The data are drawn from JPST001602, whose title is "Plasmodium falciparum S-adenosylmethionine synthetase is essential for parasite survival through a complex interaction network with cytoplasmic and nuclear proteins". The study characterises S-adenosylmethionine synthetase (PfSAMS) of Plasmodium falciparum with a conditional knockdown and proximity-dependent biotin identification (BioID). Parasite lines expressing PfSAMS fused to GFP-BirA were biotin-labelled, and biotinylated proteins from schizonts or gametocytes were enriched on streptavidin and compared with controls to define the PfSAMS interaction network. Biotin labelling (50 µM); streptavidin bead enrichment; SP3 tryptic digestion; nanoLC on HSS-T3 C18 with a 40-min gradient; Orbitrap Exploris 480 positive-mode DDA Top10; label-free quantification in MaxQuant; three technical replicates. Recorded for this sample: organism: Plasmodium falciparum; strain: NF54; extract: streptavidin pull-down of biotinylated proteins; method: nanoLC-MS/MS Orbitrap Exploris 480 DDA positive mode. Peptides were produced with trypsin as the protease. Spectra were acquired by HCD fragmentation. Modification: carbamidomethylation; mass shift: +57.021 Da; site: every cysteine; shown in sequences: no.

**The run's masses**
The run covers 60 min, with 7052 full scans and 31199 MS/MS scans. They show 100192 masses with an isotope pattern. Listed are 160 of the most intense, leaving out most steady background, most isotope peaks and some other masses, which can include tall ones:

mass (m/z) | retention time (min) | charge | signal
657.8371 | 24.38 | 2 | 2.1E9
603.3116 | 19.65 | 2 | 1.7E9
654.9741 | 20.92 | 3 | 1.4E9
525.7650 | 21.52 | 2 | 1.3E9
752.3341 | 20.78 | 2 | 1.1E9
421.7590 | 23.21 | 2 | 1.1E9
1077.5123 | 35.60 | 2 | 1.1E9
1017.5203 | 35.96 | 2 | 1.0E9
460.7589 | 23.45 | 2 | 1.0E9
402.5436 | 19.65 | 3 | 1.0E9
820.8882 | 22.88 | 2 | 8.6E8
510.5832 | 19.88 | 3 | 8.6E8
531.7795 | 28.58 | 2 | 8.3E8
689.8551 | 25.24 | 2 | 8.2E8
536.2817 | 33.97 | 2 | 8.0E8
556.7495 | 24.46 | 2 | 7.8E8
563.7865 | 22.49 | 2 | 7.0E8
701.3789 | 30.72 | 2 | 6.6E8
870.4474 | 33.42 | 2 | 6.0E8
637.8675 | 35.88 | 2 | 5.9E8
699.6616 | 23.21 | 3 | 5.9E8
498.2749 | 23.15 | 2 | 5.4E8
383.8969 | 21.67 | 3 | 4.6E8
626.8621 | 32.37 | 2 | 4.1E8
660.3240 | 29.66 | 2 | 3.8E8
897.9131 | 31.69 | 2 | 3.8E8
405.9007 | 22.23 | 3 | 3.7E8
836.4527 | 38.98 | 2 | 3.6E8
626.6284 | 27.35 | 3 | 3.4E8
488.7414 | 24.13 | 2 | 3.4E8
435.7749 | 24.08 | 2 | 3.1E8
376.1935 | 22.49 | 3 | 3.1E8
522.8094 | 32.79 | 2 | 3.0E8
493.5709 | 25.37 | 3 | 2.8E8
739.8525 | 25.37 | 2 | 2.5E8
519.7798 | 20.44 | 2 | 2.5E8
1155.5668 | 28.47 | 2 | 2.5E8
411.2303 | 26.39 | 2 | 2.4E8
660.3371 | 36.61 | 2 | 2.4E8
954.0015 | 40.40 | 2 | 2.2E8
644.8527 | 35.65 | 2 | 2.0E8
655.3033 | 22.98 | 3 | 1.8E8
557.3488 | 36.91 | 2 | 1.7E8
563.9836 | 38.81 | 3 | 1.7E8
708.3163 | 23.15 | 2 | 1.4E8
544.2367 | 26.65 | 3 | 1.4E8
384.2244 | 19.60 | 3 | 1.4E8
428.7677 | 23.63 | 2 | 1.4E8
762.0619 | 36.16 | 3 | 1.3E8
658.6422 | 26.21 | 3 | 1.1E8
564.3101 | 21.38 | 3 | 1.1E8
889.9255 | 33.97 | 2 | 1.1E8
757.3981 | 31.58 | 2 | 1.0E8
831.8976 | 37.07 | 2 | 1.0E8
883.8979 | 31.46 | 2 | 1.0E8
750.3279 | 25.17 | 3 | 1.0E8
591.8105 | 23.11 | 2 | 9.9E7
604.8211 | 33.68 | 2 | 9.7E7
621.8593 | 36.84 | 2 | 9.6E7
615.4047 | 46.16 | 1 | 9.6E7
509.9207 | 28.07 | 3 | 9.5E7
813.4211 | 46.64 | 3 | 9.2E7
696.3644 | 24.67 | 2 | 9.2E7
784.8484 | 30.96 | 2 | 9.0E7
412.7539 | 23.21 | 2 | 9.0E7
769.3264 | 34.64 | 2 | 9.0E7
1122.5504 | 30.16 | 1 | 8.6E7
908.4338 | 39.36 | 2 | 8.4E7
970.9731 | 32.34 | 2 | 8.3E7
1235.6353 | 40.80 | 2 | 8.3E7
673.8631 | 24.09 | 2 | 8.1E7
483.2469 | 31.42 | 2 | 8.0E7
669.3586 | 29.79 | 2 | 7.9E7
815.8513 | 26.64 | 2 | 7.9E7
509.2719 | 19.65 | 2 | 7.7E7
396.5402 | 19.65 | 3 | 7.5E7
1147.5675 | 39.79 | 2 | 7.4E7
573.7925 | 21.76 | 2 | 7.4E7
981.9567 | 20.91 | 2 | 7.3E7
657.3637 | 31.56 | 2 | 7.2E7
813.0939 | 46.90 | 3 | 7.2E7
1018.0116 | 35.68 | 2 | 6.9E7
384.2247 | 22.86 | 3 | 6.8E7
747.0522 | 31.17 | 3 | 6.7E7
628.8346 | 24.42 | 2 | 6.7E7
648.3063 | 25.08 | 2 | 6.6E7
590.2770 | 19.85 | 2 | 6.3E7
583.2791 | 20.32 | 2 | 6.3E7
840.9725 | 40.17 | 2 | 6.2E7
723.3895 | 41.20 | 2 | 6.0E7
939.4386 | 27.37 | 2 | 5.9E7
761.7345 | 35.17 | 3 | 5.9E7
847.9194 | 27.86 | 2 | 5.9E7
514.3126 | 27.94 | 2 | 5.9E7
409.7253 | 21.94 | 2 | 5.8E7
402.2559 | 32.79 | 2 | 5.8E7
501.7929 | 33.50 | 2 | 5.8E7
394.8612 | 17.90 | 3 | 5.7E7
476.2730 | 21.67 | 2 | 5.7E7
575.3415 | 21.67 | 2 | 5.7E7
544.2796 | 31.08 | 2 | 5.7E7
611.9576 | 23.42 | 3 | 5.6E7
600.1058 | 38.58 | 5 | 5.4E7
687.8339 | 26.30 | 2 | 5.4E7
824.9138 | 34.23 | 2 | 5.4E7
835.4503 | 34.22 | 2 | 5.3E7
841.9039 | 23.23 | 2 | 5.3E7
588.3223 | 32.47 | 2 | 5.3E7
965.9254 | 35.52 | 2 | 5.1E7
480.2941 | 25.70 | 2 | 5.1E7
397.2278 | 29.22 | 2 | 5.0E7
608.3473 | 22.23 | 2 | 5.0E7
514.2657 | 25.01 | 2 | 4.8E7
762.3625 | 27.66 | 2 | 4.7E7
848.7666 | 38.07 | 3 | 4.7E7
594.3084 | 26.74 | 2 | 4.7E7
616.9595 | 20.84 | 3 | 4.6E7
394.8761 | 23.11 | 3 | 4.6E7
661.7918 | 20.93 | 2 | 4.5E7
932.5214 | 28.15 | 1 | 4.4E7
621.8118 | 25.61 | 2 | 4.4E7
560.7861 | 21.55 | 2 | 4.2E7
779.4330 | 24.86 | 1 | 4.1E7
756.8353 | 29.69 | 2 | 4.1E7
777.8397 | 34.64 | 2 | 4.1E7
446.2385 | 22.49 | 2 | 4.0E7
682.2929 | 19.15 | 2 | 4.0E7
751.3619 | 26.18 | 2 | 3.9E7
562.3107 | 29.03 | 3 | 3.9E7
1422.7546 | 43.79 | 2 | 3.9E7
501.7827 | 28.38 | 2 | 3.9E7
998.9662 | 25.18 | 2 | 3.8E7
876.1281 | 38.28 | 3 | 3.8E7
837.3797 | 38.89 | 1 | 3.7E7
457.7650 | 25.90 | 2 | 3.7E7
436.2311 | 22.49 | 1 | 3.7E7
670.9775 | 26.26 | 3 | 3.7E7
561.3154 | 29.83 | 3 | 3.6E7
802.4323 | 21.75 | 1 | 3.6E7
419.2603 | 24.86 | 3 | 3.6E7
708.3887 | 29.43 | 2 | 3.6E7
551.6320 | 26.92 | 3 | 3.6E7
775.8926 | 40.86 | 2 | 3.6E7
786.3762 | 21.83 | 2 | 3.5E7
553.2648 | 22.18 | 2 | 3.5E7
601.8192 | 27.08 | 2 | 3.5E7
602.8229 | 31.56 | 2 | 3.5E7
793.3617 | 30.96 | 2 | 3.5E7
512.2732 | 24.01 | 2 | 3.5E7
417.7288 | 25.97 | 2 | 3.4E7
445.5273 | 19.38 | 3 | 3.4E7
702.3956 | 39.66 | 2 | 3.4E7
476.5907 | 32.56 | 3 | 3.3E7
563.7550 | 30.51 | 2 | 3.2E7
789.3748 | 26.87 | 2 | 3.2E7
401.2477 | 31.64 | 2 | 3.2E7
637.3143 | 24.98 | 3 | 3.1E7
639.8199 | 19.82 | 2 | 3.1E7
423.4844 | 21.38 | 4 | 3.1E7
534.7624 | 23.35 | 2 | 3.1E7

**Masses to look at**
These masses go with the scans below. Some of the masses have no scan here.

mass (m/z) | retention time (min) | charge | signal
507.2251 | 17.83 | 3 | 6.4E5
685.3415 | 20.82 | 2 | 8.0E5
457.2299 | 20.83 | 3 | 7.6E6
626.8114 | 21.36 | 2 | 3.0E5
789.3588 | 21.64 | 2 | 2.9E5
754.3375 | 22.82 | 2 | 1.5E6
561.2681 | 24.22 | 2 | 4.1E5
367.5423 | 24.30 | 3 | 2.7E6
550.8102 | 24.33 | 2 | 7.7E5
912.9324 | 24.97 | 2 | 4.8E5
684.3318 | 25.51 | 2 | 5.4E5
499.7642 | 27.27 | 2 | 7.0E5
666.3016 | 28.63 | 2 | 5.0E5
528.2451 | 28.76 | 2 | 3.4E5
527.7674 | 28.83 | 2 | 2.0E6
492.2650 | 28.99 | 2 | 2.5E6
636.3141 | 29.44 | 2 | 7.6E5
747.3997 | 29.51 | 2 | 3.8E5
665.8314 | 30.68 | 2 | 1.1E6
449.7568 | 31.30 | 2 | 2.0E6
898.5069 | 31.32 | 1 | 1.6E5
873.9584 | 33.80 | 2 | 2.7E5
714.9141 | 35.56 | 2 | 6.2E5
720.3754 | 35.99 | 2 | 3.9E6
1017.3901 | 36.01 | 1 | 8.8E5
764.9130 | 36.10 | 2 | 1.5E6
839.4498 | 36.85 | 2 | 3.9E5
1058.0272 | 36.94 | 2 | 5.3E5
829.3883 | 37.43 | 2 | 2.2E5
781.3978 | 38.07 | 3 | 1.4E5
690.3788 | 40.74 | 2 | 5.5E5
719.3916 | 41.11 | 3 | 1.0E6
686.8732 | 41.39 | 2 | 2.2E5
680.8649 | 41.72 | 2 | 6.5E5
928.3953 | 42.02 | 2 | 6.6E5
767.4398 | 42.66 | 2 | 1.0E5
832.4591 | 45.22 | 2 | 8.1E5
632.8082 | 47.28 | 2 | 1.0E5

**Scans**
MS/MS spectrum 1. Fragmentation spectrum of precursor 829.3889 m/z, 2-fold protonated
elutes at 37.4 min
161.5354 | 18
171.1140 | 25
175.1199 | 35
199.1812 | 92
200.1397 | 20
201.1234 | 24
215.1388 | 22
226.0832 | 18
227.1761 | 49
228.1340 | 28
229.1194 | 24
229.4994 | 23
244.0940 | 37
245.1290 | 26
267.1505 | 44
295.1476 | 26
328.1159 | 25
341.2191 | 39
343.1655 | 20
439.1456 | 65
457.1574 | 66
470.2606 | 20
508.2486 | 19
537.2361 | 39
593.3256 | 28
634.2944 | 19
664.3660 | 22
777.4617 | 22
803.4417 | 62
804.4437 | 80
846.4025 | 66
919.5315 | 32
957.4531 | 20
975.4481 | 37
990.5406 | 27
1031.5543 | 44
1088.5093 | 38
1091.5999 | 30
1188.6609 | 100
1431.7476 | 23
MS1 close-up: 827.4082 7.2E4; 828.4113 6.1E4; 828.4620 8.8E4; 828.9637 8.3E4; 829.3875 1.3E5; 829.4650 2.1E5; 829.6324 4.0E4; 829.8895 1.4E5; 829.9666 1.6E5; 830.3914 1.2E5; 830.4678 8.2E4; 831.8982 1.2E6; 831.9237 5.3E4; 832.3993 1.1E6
Ranked matches:
1. (pyro)-QDTEIIEPFYEYK - fairly confident, 90%
Matched peaks: 328.1159: b3; 439.1456: b4-H2O; 457.1574: b4; 537.2361: EPFY internal; 846.4025: y6; 957.4531: y7-H2O; 975.4481: y7
Apparently also in the isolation window: IINEPTAAALAFGLEK [z=2] - 227.1761: b2; 341.2191: b3; 470.2606: b4; 664.3660: y6; 919.5315: y9; 1188.6609: y12; 1431.7476: y14

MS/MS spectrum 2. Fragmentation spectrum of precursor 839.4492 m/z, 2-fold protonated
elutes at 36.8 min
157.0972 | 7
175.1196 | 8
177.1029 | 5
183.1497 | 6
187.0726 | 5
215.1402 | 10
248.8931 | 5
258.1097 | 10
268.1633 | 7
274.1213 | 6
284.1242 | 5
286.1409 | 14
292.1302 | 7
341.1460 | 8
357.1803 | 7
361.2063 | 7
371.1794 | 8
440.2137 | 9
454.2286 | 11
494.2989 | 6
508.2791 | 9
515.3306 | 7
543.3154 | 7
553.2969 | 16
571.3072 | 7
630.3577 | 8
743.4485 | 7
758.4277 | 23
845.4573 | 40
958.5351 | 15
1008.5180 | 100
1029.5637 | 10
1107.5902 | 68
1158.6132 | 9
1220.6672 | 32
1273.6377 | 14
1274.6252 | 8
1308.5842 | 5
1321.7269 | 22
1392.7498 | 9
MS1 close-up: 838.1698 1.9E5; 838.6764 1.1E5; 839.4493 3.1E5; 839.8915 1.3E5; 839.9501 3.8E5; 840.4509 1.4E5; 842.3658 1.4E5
Ranked matches:
1. VGEATLVYSPIMLER - confident, 99%
Matched peaks: 157.0972: b2; 175.1196: y1; 187.0726: GE internal; 215.1402: TL internal; 258.1097: GEA internal; 286.1409: b3; 357.1803: b4; 440.2137: b5-H2O; 543.3154: a6; 553.2969: b6-H2O; 571.3072: b6; 758.4277: y6; 845.4573: y7; 1008.5180: y8; 1107.5902: y9; 1220.6672: y10; 1321.7269: y11; 1392.7498: y12

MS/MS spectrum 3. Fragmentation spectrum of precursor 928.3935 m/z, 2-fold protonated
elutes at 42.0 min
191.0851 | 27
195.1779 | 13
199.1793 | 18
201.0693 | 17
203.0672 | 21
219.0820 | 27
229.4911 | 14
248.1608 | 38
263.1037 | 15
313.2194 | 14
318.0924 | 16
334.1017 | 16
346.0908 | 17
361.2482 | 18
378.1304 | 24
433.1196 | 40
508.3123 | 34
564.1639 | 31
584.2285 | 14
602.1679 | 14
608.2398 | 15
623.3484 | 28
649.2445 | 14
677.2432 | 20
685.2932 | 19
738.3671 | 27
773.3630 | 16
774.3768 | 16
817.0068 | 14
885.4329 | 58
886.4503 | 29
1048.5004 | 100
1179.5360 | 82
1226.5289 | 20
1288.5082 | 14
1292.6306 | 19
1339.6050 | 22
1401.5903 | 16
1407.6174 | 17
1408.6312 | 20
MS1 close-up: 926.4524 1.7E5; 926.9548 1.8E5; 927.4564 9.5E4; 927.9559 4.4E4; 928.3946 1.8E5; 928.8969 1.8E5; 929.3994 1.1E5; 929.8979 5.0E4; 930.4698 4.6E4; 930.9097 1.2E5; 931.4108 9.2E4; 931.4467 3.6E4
Ranked matches:
1. MSDDDLMYFDDFLTK - confident, 99%
Matched peaks: 191.0851: a2; 201.0693: b2-H2O; 203.0672: SD internal; 219.0820: b2; 248.1608: y2; 263.1037: FD internal; 318.0924: SDD internal; 334.1017: b3; 346.0908: DDD internal; 361.2482: y3; 378.1304: FDD internal; 433.1196: SDDD internal; 508.3123: y4; 564.1639: b5; 623.3484: y5; 677.2432: b6; 738.3671: y6; 885.4329: y7; 1048.5004: y8; 1179.5360: y9; 1292.6306: y10

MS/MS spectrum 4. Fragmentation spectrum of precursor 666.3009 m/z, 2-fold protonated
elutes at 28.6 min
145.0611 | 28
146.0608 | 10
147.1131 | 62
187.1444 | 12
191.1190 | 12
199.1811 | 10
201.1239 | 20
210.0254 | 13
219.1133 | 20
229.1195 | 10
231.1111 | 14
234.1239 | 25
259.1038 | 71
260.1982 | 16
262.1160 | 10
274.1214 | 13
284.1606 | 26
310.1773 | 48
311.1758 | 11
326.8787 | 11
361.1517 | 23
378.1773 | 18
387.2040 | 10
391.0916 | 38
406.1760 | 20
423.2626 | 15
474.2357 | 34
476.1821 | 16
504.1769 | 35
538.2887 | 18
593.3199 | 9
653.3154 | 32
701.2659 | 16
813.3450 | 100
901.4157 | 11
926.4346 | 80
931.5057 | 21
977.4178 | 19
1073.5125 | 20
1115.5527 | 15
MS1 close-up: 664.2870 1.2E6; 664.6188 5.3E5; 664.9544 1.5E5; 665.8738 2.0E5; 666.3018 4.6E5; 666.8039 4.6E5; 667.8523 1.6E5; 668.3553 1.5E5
Ranked matches:
1. SGNFLCDDIYK - confident, 99%
Matched peaks: 145.0611: b2; 147.1131: y1; 201.1239: DI-CO internal; 229.1195: DI internal; 231.1111: a3; 259.1038: b3; 274.1214: LC internal; 310.1773: y2; 378.1773: a4; 391.0916: CDD internal; 406.1760: b4; 423.2626: y3; 504.1769: LCDD internal; 538.2887: y4; 653.3154: y5; 813.3450: y6; 926.4346: y7; 1073.5125: y8

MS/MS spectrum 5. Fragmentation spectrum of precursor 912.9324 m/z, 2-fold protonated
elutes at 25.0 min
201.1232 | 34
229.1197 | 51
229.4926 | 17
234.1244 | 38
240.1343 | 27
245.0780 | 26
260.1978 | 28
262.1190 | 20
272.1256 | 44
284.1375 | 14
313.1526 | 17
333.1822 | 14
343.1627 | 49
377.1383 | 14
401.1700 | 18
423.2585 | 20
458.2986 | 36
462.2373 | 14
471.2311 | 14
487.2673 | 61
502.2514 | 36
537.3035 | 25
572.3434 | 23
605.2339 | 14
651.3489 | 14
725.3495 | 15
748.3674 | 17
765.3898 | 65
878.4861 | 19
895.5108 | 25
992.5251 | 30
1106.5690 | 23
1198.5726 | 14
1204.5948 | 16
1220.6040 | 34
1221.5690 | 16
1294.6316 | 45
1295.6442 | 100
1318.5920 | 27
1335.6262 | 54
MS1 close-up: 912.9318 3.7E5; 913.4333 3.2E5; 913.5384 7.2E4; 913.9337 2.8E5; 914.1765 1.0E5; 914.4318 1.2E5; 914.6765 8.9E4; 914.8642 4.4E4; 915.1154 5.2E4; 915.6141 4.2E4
Ranked matches:
1. VENFDNNNINNNYLK - confident, 99%
Matched peaks: 201.1232: a2; 229.1197: b2; 234.1244: NF-CO internal; 260.1978: y2; 262.1190: NF internal; 343.1627: b3; 423.2585: y3; 537.3035: y4; 651.3489: y5; 748.3674: y6-NH3; 765.3898: y6; 878.4861: y7; 992.5251: y8; 1106.5690: y9; 1220.6040: y10; 1318.5920: y11-NH3; 1335.6262: y11

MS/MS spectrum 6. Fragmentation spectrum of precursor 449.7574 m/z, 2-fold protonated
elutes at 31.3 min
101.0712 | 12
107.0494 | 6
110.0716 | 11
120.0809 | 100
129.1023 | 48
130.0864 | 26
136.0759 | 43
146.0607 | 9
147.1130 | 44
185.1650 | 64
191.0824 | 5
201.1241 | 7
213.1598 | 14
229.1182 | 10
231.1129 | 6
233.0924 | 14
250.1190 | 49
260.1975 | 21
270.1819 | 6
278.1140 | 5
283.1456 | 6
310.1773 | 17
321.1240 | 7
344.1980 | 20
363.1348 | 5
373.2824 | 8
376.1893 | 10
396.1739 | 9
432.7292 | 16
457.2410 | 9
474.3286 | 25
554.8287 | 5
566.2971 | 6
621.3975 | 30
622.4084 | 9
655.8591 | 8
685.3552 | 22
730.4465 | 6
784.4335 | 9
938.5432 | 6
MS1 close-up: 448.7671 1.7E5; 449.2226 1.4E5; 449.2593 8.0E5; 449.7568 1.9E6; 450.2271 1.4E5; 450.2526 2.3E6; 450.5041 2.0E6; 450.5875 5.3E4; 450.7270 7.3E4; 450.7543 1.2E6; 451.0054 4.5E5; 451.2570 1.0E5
Ranked matches:
1. NYFTLIK - confident, 99%
Matched peaks: 120.0809: imm(F); 129.1023: y1-H2O; 130.0864: y1-NH3; 136.0759: imm(Y); 147.1130: y1; 250.1190: a2; 260.1975: y2; 278.1140: b2; 373.2824: y3; 474.3286: y4; 621.3975: y5

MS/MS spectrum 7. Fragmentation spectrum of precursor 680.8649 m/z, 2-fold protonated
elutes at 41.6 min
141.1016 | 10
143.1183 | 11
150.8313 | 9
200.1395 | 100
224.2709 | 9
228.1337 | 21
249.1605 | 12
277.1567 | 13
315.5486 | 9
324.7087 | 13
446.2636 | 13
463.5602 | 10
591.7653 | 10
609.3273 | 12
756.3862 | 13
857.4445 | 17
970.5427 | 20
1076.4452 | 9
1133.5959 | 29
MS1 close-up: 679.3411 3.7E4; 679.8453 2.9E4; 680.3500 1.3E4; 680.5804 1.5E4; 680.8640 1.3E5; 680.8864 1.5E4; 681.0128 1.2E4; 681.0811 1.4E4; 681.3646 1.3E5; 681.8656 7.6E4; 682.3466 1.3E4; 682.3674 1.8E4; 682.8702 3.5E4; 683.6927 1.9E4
Ranked matches:
1. NIYLTFFDISK - confident, 99%
Matched peaks: 200.1395: a2; 228.1337: b2; 249.1605: IY-CO internal; 277.1567: IY internal; 609.3273: y5; 756.3862: y6; 857.4445: y7; 970.5427: y8; 1133.5959: y9

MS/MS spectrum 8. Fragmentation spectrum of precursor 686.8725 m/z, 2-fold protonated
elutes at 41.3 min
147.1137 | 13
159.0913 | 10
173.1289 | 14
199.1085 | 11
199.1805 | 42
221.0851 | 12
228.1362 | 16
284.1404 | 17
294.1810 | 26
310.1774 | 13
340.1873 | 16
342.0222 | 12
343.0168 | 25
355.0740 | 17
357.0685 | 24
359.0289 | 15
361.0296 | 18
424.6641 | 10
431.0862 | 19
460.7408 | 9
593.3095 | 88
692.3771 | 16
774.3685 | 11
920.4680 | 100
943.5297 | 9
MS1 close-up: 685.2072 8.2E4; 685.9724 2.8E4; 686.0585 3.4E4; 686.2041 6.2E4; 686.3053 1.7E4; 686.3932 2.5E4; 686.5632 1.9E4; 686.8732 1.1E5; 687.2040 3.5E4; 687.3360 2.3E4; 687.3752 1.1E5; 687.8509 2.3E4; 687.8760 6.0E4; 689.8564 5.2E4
Ranked matches:
1. EPLIPMVPWYK - confident, 99%
Matched peaks: 147.1137: y1; 159.0913: imm(W); 199.1085: a2; 284.1404: PW internal; 310.1774: y2; 340.1873: b3; 460.7408: y7 2+; 593.3095: y4; 692.3771: y5; 774.3685: PMVPWY internal; 920.4680: y7

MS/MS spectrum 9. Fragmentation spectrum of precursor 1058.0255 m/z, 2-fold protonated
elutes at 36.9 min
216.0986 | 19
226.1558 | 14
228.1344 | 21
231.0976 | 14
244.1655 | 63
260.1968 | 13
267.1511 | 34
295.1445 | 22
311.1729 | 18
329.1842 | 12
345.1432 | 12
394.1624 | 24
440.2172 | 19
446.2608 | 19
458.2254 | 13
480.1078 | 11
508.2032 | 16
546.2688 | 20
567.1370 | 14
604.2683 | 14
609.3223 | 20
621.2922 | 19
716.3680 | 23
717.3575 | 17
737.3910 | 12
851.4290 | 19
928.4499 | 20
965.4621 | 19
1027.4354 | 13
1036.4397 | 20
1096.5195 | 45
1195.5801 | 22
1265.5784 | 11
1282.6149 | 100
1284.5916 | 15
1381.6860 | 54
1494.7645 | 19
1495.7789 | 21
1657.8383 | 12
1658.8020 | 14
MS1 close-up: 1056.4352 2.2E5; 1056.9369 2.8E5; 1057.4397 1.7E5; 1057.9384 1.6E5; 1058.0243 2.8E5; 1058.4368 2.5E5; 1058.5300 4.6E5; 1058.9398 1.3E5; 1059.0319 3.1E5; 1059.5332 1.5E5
Ranked matches:
1. LNTEYLVSVMNNQYGELK - confident, 99%
Matched peaks: 216.0986: NT internal; 228.1344: b2; 231.0976: TE internal; 260.1968: y2; 311.1729: b3-H2O; 329.1842: b3; 345.1432: NTE internal; 394.1624: TEY internal; 440.2172: b4-H2O; 446.2608: y4; 458.2254: b4; 508.2032: NTEY internal; 604.2683: b5-NH3; 609.3223: y5; 621.2922: b5; 716.3680: b6-H2O; 717.3575: b6-NH3; 737.3910: y6; 851.4290: y7; 965.4621: y8; 1096.5195: y9; 1195.5801: y10; 1265.5784: y11-NH3; 1282.6149: y11; 1381.6860: y12; 1494.7645: y13; 1495.7789: y13 M+1; 1657.8383: y14

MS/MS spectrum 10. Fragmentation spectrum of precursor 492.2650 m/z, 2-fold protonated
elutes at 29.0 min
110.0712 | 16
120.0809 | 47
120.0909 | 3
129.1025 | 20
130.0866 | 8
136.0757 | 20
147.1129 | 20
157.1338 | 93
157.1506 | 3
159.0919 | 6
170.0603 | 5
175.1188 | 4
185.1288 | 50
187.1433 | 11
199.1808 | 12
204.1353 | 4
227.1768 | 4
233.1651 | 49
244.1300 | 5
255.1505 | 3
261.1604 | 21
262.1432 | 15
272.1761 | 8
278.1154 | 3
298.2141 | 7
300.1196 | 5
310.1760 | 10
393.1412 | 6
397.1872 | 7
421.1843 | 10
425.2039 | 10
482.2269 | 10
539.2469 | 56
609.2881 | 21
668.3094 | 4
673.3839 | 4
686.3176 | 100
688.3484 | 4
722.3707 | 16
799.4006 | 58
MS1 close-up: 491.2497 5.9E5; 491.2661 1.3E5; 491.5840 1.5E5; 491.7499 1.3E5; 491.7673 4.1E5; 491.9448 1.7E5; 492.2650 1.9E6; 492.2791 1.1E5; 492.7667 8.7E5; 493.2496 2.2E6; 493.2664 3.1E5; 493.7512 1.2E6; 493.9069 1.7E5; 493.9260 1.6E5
Ranked matches:
1. ALIFGGYDK - confident, 99%
Matched peaks: 120.0809: imm(F); 129.1025: y1-H2O; 130.0866: y1-NH3; 136.0757: imm(Y); 147.1129: y1; 157.1338: a2; 185.1288: b2; 199.1808: LI-CO internal; 227.1768: LI internal; 233.1651: IF-CO internal; 244.1300: y2-H2O; 261.1604: IF internal; 262.1432: y2; 278.1154: GGY internal; 298.2141: b3; 393.1412: GGYD internal; 425.2039: y3; 482.2269: y4; 539.2469: y5; 668.3094: y6-H2O; 686.3176: y6; 799.4006: y7

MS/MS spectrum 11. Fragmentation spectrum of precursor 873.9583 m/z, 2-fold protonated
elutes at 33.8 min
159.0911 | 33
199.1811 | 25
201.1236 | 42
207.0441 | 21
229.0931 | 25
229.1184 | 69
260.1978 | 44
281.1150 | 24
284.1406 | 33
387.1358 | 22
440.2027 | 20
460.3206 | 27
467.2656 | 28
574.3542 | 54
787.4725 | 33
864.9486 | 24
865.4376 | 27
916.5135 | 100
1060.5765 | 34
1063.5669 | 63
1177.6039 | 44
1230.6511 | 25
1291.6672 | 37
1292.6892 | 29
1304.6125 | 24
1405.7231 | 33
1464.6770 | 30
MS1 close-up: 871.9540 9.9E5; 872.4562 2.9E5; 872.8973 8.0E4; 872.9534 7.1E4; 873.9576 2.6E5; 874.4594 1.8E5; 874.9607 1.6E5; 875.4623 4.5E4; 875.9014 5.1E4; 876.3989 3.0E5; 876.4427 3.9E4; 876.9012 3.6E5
Ranked matches:
1. LDINNNFENVNSIIK - confident, 99%
Matched peaks: 201.1236: a2; 229.0931: NN internal; 229.1184: b2; 260.1978: y2; 460.3206: y4; 574.3542: y5; 787.4725: y7; 864.9486: prec-H2O 2+; 865.4376: prec-NH3 2+; 916.5135: y8; 1063.5669: y9; 1177.6039: y10; 1291.6672: y11; 1405.7231: y12

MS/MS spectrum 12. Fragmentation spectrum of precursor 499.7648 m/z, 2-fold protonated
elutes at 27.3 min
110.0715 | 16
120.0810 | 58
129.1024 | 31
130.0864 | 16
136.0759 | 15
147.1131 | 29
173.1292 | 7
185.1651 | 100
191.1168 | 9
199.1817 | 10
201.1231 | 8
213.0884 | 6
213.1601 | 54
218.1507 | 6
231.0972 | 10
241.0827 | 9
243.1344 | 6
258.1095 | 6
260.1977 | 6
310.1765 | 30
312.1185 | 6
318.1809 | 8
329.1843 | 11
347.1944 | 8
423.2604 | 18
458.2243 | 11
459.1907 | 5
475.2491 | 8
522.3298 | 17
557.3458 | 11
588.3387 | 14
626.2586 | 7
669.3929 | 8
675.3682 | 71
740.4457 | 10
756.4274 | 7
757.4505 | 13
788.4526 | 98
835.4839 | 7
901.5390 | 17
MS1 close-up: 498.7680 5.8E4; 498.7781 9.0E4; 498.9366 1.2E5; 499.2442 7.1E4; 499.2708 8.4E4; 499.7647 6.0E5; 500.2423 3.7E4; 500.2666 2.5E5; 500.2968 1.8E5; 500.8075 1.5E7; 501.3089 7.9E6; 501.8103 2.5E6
Ranked matches:
1. EEAFVIYK - confident, 99%
Matched peaks: 120.0810: imm(F); 129.1024: y1-H2O; 130.0864: y1-NH3; 136.0759: imm(Y); 147.1131: y1; 231.0972: a2; 241.0827: b2-H2O; 310.1765: y2; 312.1185: b3-H2O; 318.1809: AFV internal; 423.2604: y3; 459.1907: b4-H2O; 522.3298: y4; 669.3929: y5

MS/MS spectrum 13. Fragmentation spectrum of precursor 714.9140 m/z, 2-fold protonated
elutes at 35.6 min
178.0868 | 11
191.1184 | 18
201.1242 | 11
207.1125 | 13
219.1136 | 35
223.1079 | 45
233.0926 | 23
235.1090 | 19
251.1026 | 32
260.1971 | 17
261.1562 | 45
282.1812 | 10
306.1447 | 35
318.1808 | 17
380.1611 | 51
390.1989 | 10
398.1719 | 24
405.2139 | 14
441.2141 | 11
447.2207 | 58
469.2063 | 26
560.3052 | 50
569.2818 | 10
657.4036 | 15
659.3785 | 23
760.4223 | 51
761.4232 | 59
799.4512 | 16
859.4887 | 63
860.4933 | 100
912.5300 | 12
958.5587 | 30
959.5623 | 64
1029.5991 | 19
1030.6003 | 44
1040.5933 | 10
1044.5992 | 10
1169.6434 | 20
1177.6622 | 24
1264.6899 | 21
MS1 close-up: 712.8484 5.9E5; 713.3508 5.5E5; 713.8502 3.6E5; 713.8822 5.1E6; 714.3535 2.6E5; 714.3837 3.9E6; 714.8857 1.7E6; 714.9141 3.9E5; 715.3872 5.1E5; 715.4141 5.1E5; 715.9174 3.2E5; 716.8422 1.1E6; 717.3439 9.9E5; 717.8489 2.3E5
Ranked matches: unassigned

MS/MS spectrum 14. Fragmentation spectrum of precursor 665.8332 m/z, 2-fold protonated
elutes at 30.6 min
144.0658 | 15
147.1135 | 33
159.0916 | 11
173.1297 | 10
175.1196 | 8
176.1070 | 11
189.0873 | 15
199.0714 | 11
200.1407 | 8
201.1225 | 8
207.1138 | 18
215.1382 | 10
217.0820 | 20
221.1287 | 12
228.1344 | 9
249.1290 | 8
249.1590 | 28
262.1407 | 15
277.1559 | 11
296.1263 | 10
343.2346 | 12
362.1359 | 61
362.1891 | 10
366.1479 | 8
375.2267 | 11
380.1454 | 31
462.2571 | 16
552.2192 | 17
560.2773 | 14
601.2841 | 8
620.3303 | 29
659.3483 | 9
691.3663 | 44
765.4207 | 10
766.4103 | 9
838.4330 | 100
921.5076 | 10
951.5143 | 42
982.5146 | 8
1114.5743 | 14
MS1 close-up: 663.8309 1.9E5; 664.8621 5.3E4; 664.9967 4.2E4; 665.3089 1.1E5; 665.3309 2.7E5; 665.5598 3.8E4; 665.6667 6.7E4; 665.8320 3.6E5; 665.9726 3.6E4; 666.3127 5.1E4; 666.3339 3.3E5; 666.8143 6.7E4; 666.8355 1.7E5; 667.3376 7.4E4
Ranked matches:
1. DTYIFASASLDK - confident, 99%
Matched peaks: 147.1135: y1; 173.1297: SL-CO internal; 189.0873: a2; 199.0714: b2-H2O; 201.1225: SL internal; 217.0820: b2; 249.1590: YI-CO internal; 262.1407: y2; 277.1559: YI internal; 362.1359: b3-H2O; 375.2267: y3; 380.1454: b3; 462.2571: y4; 620.3303: y6; 691.3663: y7; 838.4330: y8; 951.5143: y9; 1114.5743: y10

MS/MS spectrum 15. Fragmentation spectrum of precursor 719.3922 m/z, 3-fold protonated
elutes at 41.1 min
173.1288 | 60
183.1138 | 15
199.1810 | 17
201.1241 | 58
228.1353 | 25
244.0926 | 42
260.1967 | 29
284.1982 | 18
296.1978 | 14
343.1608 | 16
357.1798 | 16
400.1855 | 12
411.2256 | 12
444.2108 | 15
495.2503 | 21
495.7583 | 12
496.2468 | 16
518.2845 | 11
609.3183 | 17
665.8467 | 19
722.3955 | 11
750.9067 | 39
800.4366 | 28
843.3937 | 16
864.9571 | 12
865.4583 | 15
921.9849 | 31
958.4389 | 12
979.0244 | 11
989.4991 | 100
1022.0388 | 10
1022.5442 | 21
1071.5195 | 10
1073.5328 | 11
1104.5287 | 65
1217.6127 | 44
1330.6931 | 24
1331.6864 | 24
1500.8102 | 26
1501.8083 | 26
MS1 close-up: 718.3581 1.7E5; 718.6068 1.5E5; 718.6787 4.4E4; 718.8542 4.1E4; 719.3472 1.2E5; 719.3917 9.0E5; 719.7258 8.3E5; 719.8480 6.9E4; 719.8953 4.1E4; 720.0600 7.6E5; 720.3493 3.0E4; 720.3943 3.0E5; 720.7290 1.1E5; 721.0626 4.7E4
Ranked matches:
1. LSINEVGLLIDPMKDEELK - confident, 99%
Matched peaks: 173.1288: a2; 183.1138: b2-H2O; 201.1241: b2; 228.1353: IN internal; 244.0926: NE internal; 260.1967: y2; 284.1982: GLL internal; 296.1978: b3-H2O; 343.1608: NEV internal; 357.1798: INE internal; 400.1855: NEVG internal; 411.2256: b4-NH3; 444.2108: SINE internal; 495.2503: y8 2+; 518.2845: y4; 609.3183: y10 2+; 665.8467: y11 2+; 722.3955: y12 2+; 750.9067: y13 2+; 800.4366: y14 2+; 864.9571: y15 2+; 865.4583: y15 2+ M+1; 921.9849: y16 2+; 989.4991: y8; 1022.0388: y18 2+; 1022.5442: y18 2+ M+1; 1104.5287: y9; 1217.6127: y10; 1330.6931: y11; 1331.6864: y11 M+1; 1500.8102: y13; 1501.8083: y13 M+1

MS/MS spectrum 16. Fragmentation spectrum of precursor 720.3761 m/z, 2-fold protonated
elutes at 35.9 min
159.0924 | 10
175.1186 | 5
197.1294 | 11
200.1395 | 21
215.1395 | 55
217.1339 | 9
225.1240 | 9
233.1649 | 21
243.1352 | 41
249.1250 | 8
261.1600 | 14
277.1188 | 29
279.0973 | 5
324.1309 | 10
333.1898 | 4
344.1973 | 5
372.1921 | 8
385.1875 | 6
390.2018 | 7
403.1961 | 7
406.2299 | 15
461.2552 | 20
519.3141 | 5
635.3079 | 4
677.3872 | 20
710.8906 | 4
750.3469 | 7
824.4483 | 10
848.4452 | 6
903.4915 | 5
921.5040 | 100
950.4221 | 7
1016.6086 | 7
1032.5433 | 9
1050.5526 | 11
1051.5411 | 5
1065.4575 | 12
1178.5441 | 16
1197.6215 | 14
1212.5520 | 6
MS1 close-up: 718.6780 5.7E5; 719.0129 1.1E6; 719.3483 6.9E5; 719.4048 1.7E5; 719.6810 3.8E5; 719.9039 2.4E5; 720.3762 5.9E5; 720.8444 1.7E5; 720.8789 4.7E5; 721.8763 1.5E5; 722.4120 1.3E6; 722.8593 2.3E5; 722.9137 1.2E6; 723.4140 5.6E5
Ranked matches:
1. ELFEPFGTITSAK - confident, 99%
Matched peaks: 200.1395: y2-H2O; 215.1395: a2; 225.1240: b2-H2O; 233.1649: LF-CO internal; 243.1352: b2; 249.1250: FE-CO internal; 261.1600: LF internal; 277.1188: FE internal; 372.1921: b3-H2O; 390.2018: b3; 403.1961: PFGT internal; 406.2299: y4; 461.2552: y9 2+; 519.3141: y5; 677.3872: y7; 824.4483: y8; 903.4915: y9-H2O; 921.5040: y9; 1032.5433: y10-H2O; 1050.5526: y10; 1197.6215: y11

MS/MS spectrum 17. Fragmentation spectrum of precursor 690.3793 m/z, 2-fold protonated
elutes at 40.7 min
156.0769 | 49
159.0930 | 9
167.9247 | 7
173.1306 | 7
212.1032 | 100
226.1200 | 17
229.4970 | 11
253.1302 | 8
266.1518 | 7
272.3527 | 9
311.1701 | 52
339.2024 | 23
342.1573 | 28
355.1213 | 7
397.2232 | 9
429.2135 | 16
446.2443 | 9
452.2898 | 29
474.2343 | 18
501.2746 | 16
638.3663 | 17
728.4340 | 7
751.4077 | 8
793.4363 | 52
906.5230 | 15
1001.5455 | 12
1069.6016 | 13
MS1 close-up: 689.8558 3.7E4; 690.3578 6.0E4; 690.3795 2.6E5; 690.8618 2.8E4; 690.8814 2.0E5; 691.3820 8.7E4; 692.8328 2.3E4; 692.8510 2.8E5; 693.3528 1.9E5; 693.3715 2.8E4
Ranked matches:
1. PNVYLPQILWH - confident, 99%
Matched peaks: 156.0769: y1; 159.0930: imm(W); 212.1032: b2; 226.1200: PQ internal; 311.1701: b3; 339.2024: LPQ internal; 342.1573: y2; 397.2232: y6 2+; 452.2898: LPQI internal; 474.2343: b4; 638.3663: PQILW internal; 793.4363: y6; 906.5230: y7; 1069.6016: y8

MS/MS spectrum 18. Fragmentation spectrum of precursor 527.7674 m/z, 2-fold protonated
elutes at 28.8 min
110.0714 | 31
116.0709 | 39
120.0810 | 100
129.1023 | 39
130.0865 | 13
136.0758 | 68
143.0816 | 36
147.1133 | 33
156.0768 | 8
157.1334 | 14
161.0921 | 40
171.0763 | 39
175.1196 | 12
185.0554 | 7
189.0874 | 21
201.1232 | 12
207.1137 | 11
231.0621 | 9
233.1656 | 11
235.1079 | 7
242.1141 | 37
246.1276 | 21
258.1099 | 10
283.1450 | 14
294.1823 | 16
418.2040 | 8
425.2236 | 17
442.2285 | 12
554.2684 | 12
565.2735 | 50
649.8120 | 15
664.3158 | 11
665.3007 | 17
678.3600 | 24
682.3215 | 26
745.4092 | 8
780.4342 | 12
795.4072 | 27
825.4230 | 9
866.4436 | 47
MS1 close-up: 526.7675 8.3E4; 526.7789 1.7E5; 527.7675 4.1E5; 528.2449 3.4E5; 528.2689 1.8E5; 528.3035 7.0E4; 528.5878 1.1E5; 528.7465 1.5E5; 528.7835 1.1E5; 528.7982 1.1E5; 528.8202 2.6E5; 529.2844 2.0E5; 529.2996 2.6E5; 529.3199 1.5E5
Ranked matches:
1. STAIQEMFK - confident, 99%
Matched peaks: 120.0810: imm(F); 129.1023: y1-H2O; 130.0865: y1-NH3; 147.1133: y1; 161.0921: a2; 171.0763: b2-H2O; 189.0874: b2; 242.1141: b3-H2O; 258.1099: QE internal; 294.1823: y2; 425.2236: y3; 442.2285: AIQE internal; 554.2684: y4; 664.3158: y5-H2O; 665.3007: y5-NH3; 682.3215: y5; 795.4072: y6; 866.4436: y7

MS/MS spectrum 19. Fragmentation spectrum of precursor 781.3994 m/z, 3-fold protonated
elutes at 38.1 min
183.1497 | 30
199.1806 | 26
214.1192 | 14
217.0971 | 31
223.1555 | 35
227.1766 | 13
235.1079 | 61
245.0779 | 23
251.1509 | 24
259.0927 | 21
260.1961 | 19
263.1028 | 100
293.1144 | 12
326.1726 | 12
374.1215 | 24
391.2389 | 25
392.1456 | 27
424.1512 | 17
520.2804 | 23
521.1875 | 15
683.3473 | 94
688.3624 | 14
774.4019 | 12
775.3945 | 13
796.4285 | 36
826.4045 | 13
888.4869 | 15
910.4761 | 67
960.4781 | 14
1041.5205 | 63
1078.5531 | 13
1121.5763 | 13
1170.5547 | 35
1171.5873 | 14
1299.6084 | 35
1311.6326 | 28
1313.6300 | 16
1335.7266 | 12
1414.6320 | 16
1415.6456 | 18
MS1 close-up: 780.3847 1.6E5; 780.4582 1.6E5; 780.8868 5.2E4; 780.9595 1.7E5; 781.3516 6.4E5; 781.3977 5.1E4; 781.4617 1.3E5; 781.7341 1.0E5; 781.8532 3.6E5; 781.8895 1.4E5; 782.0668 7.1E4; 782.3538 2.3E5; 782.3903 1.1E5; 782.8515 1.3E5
Ranked matches: no peptide assigned
Some peaks fit a peptide that may have been co-isolated: FDEEMNIYEMLK [z=2] - 260.1961: y2; 263.1028: b2; 391.2389: y3; 392.1456: b3; 520.2804: y4; 521.1875: b4; 683.3473: y5; 796.4285: y6; 910.4761: y7; 1170.5547: y9; 1414.6320: y11

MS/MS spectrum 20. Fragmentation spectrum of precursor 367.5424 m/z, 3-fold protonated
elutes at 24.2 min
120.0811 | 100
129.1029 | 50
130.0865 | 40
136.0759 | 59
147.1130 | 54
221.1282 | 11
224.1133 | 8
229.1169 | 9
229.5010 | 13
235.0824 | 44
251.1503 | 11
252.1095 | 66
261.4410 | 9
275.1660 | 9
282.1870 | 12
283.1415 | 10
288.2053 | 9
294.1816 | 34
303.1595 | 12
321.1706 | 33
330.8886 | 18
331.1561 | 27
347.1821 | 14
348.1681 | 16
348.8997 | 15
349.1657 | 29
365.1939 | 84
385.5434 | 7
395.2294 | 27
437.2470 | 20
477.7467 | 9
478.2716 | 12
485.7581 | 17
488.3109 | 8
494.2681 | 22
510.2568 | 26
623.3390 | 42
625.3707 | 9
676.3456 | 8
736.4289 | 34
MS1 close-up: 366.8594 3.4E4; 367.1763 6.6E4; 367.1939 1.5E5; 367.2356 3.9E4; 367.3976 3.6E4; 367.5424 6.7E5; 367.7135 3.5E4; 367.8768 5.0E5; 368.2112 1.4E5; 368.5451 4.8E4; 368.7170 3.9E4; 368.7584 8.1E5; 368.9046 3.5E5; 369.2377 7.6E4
Ranked matches:
1. INHIIDTFK - confident, 99%
Matched peaks: 120.0811: imm(F); 129.1029: y1-H2O; 130.0865: y1-NH3; 147.1130: y1; 224.1133: NH-CO internal; 229.1169: ID internal; 251.1503: HI internal; 252.1095: NH internal; 294.1816: y2; 347.1821: b3-H2O; 348.1681: b3-NH3; 365.1939: b3; 395.2294: y3; 437.2470: y7 2+; 478.2716: b4; 485.7581: y8-NH3 2+; 494.2681: y8 2+; 510.2568: y4; 623.3390: y5; 736.4289: y6

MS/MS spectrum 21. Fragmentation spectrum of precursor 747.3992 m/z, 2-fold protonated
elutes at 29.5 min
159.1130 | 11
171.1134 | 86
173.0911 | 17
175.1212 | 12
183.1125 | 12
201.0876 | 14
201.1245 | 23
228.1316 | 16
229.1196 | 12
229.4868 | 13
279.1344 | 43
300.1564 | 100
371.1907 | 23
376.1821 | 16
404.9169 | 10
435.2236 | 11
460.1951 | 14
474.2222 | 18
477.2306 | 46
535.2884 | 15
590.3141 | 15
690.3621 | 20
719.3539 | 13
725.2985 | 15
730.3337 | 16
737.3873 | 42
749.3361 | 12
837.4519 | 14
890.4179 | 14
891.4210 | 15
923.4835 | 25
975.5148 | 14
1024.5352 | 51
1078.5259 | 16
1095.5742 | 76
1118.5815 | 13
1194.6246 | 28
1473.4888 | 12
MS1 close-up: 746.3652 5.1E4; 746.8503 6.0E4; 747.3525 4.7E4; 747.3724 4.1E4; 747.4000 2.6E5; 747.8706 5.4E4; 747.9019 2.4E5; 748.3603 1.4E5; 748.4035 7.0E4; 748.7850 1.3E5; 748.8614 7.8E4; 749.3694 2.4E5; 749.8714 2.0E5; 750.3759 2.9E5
Ranked matches:
1. VAEVATSVFITNDK - confident, 99%
Matched peaks: 171.1134: b2; 173.0911: AT internal; 201.0876: AE internal; 201.1245: EV-CO internal; 229.1196: EV internal; 300.1564: b3; 371.1907: AEVA internal; 376.1821: y3; 435.2236: TSVF internal; 477.2306: y4; 590.3141: y5; 737.3873: y6; 923.4835: y8; 1024.5352: y9; 1095.5742: y10; 1194.6246: y11

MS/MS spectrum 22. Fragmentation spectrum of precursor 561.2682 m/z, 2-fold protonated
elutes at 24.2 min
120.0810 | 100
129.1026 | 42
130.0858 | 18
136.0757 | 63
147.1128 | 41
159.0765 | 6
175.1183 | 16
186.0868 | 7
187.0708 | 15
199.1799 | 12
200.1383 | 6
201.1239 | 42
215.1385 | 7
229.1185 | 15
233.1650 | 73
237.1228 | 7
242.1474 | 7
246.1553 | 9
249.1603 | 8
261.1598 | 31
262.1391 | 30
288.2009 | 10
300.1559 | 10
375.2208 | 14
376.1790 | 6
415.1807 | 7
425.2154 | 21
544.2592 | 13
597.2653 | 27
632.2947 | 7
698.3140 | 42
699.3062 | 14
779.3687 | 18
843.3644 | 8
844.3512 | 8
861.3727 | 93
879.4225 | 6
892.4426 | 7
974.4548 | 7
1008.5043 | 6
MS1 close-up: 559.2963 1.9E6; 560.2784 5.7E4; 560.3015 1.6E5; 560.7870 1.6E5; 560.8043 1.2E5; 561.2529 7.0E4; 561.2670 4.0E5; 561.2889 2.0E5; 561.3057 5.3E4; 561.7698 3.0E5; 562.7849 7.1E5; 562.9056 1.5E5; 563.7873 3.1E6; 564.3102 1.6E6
Ranked matches:
1. FLYTGDYSR - confident, 99%
Matched peaks: 120.0810: imm(F); 136.0757: imm(Y); 159.0765: TG internal; 175.1183: y1; 233.1650: a2; 261.1598: b2; 425.2154: y3; 597.2653: y5; 698.3140: y6; 843.3644: y7-H2O; 844.3512: y7-NH3; 861.3727: y7; 974.4548: y8

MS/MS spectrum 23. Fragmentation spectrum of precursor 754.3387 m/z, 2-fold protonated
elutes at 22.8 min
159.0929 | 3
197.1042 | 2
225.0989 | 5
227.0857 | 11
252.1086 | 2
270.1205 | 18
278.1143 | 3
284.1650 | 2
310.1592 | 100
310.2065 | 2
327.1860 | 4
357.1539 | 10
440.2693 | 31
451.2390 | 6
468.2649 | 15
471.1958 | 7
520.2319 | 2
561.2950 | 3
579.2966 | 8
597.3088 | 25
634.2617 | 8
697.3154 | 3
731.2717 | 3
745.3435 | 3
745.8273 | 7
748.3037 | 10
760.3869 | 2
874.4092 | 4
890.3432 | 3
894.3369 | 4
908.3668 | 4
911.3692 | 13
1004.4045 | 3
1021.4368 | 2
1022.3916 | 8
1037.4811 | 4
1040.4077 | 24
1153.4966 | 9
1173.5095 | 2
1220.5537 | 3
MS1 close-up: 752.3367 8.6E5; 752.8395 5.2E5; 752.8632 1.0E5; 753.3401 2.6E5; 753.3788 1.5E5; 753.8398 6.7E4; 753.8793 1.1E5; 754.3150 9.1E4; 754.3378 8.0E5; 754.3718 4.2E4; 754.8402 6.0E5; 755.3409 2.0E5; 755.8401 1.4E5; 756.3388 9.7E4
Ranked matches: unassigned

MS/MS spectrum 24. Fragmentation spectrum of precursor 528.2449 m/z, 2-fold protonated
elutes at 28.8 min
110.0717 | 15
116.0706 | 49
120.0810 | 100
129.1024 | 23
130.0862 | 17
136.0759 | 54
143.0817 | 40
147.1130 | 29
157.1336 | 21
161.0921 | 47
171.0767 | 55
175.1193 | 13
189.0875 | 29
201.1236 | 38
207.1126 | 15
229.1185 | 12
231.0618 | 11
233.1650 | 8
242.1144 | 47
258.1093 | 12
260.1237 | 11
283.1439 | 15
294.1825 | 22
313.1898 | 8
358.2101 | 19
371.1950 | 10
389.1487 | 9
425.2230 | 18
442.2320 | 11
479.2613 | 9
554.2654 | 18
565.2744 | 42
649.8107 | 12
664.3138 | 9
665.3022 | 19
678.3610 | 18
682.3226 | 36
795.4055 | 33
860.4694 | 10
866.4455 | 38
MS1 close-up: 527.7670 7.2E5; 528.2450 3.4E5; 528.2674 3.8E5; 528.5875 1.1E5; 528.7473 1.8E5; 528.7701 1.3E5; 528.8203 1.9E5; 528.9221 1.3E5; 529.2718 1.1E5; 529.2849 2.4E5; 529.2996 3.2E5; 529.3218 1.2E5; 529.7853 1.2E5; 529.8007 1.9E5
Ranked matches:
1. DDFIFNER - fairly confident, 95%
Matched peaks: 120.0810: imm(F); 175.1193: y1; 231.0618: b2; 283.1439: y4 2+; 565.2744: y4; 678.3610: y5

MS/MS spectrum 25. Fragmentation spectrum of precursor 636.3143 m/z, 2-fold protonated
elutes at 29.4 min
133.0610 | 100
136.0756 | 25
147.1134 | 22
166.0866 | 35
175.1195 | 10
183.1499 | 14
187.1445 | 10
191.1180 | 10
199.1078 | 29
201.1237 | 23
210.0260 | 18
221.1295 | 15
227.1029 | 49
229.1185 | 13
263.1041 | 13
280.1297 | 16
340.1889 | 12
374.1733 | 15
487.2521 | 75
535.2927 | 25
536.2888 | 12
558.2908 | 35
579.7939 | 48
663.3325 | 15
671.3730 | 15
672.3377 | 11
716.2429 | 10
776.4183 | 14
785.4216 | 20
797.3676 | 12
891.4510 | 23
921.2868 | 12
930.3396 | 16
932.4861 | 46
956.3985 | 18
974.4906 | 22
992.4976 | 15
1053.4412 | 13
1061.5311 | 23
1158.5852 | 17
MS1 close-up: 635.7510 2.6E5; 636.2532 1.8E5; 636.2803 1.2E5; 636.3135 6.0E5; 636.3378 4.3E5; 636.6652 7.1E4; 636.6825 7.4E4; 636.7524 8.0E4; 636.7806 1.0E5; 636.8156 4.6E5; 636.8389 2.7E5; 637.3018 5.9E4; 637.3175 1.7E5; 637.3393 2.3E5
Ranked matches:
1. KLEEYLDTFN - confident, 99%
Matched peaks: 133.0610: y1; 136.0756: imm(Y); 263.1041: y2-NH3; 280.1297: y2; 663.3325: b5; 776.4183: b6; 891.4510: b7; 974.4906: b8-H2O; 992.4976: b8
Apparently also in the isolation window: IPEFNLAPNEK [z=2] - 147.1134: y1; 340.1889: b3; 487.2521: b4; 558.2908: y5; 671.3730: y6; 785.4216: b7; 932.4861: y8; 1061.5311: y9; 1158.5852: y10

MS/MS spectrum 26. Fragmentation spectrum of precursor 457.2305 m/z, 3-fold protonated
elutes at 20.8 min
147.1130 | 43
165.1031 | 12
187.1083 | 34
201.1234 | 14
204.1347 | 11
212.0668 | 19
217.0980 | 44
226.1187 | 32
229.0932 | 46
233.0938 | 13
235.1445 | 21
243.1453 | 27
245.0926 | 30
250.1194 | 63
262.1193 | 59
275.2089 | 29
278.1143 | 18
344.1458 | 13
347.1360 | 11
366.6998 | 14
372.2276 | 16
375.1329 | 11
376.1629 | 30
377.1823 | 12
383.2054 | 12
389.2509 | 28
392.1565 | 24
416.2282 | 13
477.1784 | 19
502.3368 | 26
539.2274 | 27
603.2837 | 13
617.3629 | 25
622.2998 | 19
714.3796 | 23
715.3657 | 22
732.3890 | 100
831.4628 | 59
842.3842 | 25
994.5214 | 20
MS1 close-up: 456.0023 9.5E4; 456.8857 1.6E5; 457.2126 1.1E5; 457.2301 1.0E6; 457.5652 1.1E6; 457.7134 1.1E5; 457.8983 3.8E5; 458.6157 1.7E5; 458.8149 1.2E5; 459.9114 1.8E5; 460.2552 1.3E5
Ranked matches:
1. FNNYVDDINKK - confident, 99%
Matched peaks: 147.1130: y1; 229.0932: NN internal; 243.1453: NK internal; 245.0926: b2-NH3; 250.1194: NY-CO internal; 262.1193: b2; 275.2089: y2; 278.1143: NY internal; 344.1458: DDI internal; 366.6998: y6 2+; 372.2276: y3-NH3; 376.1629: b3; 377.1823: NYV internal; 389.2509: y3; 392.1565: NNY internal; 416.2282: y7 2+; 502.3368: y4; 539.2274: b4; 603.2837: b10-H2O 2+; 617.3629: y5; 714.3796: y6-H2O; 715.3657: y6-NH3; 732.3890: y6; 831.4628: y7; 994.5214: y8

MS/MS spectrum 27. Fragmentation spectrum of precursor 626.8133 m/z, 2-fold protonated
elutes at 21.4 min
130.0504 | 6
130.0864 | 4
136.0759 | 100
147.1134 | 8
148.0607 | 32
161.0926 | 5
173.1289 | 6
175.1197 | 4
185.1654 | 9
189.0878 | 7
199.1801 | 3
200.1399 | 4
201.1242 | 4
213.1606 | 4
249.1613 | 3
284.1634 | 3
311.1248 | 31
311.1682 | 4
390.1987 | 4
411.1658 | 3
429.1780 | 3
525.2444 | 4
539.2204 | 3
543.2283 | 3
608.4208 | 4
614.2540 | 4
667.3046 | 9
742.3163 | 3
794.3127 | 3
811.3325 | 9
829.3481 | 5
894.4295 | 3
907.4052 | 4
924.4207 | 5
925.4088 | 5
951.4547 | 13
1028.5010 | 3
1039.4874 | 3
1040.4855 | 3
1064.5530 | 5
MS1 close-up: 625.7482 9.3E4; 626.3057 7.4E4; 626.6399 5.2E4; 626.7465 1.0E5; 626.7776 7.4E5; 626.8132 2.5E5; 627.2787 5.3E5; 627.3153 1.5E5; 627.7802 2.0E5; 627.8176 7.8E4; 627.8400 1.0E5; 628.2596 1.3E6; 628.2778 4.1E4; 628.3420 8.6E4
Ranked matches:
1. TSLGNINYNEK - confident, 99%
Matched peaks: 130.0864: y1-NH3; 136.0759: imm(Y); 147.1134: y1; 161.0926: a2; 173.1289: SL-CO internal; 189.0878: b2; 201.1242: SL internal; 284.1634: b3-H2O; 390.1987: y3; 667.3046: y5; 894.4295: y7; 951.4547: y8; 1064.5530: y9

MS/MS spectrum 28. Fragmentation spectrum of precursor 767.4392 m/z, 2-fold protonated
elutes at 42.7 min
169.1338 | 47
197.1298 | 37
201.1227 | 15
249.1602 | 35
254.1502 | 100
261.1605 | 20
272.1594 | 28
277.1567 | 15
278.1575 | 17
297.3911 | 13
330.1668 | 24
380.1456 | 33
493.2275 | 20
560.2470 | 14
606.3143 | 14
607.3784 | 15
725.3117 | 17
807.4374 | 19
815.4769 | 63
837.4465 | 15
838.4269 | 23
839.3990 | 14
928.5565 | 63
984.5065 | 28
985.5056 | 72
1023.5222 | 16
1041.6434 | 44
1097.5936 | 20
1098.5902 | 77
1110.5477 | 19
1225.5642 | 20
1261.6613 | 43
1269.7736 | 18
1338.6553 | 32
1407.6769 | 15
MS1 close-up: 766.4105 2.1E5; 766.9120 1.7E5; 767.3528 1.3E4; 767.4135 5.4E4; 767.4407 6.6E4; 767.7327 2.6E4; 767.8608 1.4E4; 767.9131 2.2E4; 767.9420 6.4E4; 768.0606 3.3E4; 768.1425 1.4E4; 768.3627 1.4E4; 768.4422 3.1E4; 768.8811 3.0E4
Ranked matches:
1. YTDLLIANLLTQR - fairly confident, 90%
Matched peaks: 330.1668: TDL internal; 380.1456: b3; 493.2275: b4; 606.3143: b5; 815.4769: y7; 928.5565: y8; 1041.6434: y9; 1269.7736: y11

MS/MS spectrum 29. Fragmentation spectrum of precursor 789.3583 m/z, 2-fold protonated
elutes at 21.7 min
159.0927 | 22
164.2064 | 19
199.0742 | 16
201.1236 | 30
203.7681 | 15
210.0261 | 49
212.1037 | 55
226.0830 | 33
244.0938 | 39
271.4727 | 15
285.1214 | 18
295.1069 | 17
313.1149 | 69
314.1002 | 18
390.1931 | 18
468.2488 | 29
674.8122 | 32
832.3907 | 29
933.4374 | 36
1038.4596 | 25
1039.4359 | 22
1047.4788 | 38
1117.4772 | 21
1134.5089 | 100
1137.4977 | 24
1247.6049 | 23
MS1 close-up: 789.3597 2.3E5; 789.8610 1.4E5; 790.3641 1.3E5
Ranked matches:
1. ENSLSNTSNYSSFK - confident, 99%
Matched peaks: 201.1236: SL internal; 226.0830: b2-H2O; 244.0938: b2; 313.1149: b3-H2O; 314.1002: b3-NH3; 468.2488: y4; 832.3907: y7; 933.4374: y8; 1047.4788: y9; 1117.4772: y10-NH3; 1134.5089: y10; 1247.6049: y11

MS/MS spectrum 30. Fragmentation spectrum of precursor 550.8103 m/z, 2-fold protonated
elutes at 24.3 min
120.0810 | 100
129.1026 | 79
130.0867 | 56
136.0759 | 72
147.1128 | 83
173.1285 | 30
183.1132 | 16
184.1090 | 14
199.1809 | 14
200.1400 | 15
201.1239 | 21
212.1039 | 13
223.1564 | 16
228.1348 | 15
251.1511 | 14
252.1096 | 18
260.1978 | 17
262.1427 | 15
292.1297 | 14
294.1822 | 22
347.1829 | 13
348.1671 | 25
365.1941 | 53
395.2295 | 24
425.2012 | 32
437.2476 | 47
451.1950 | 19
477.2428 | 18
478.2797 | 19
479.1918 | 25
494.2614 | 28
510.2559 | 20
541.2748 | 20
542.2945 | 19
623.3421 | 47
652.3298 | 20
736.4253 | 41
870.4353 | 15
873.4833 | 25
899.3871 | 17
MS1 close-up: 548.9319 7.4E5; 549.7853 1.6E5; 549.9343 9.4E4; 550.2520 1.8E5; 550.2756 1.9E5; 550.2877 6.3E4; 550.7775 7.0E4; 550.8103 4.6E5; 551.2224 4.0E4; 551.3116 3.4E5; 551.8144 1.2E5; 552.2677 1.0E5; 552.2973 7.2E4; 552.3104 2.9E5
Same neutral mass as scan 20, in a different charge state and at about the same time. Shared peaks include scan 20's b4, y1, y2, y3, y4, y5, y6 and y7 2+.
Ranked matches:
1. INHIIDTFK - confident, 99%
Matched peaks: 120.0810: imm(F); 129.1026: y1-H2O; 130.0867: y1-NH3; 147.1128: y1; 200.1400: a2; 223.1564: HI-CO internal; 228.1348: b2; 251.1511: HI internal; 252.1096: NH internal; 294.1822: y2; 347.1829: b3-H2O; 348.1671: b3-NH3; 365.1941: b3; 395.2295: y3; 437.2476: y7 2+; 478.2797: b4; 510.2559: y4; 542.2945: prec-NH3 2+; 623.3421: y5; 736.4253: y6; 873.4833: y7

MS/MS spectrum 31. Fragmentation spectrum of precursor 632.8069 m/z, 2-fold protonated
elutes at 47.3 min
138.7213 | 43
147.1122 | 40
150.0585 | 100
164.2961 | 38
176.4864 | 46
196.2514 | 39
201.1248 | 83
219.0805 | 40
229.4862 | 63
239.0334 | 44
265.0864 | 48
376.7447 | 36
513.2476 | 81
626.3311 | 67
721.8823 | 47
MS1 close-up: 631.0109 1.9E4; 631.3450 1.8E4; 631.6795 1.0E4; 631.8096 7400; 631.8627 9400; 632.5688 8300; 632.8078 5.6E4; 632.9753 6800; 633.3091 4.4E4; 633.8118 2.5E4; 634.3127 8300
Ranked matches:
1. DIFHLINFDM - fairly confident, 90%
Matched peaks: 150.0585: y1; 201.1248: a2; 265.0864: y2; 513.2476: b4; 626.3311: b5

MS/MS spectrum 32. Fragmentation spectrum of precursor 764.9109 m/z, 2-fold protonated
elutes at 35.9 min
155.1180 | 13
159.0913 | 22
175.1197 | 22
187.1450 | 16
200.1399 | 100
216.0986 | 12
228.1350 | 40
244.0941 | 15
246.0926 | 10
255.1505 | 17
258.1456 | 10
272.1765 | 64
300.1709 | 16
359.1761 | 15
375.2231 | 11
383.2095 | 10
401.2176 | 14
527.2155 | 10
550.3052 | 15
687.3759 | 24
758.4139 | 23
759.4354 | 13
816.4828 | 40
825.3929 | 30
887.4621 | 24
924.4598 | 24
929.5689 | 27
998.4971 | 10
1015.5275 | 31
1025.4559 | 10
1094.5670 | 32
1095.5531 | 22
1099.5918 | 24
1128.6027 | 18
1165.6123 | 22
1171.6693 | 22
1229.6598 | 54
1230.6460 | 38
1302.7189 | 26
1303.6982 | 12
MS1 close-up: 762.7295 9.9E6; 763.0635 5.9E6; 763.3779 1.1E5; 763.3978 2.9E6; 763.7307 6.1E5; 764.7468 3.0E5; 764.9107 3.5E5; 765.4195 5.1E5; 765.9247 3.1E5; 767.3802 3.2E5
Ranked matches:
1. WITLQEAGINLDR - confident, 99%
Matched peaks: 159.0913: imm(W); 175.1197: y1; 272.1765: a2; 300.1709: b2; 383.2095: b3-H2O; 401.2176: b3; 687.3759: y6; 758.4139: y7; 887.4621: y8; 998.4971: y9-NH3; 1015.5275: y9; 1128.6027: y10; 1229.6598: y11

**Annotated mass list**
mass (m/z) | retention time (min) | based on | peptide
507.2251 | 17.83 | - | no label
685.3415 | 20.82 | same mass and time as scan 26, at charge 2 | FNNYVDDINKK
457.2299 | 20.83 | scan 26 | FNNYVDDINKK
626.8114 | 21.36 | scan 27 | TSLGNINYNEK
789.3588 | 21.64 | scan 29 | ENSLSNTSNYSSFK
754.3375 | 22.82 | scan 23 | no label
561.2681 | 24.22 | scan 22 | FLYTGDYSR
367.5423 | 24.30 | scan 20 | INHIIDTFK
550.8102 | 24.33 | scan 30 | INHIIDTFK
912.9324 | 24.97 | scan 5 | VENFDNNNINNNYLK
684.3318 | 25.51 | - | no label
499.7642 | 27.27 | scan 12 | EEAFVIYK
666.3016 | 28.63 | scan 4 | SGNFLCDDIYK
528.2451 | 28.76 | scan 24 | DDFIFNER
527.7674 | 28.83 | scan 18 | STAIQEMFK
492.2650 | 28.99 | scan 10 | ALIFGGYDK
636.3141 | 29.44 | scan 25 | KLEEYLDTFN
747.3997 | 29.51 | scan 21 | VAEVATSVFITNDK
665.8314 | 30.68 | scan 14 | DTYIFASASLDK
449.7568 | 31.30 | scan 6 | NYFTLIK
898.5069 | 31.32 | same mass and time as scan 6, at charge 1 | NYFTLIK
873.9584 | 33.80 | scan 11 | LDINNNFENVNSIIK
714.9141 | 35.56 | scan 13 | no label
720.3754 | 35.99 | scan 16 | ELFEPFGTITSAK
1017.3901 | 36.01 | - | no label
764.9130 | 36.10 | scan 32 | WITLQEAGINLDR
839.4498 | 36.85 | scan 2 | VGEATLVYSPIMLER
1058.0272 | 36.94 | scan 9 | LNTEYLVSVMNNQYGELK
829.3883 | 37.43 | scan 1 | (pyro)-QDTEIIEPFYEYK
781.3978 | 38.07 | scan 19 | no label
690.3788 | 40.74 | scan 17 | PNVYLPQILWH
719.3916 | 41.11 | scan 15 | LSINEVGLLIDPMKDEELK
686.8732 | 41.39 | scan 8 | EPLIPMVPWYK
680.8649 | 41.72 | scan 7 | NIYLTFFDISK
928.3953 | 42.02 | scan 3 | MSDDDLMYFDDFLTK
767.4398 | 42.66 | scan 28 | YTDLLIANLLTQR
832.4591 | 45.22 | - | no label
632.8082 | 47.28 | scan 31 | DIFHLINFDM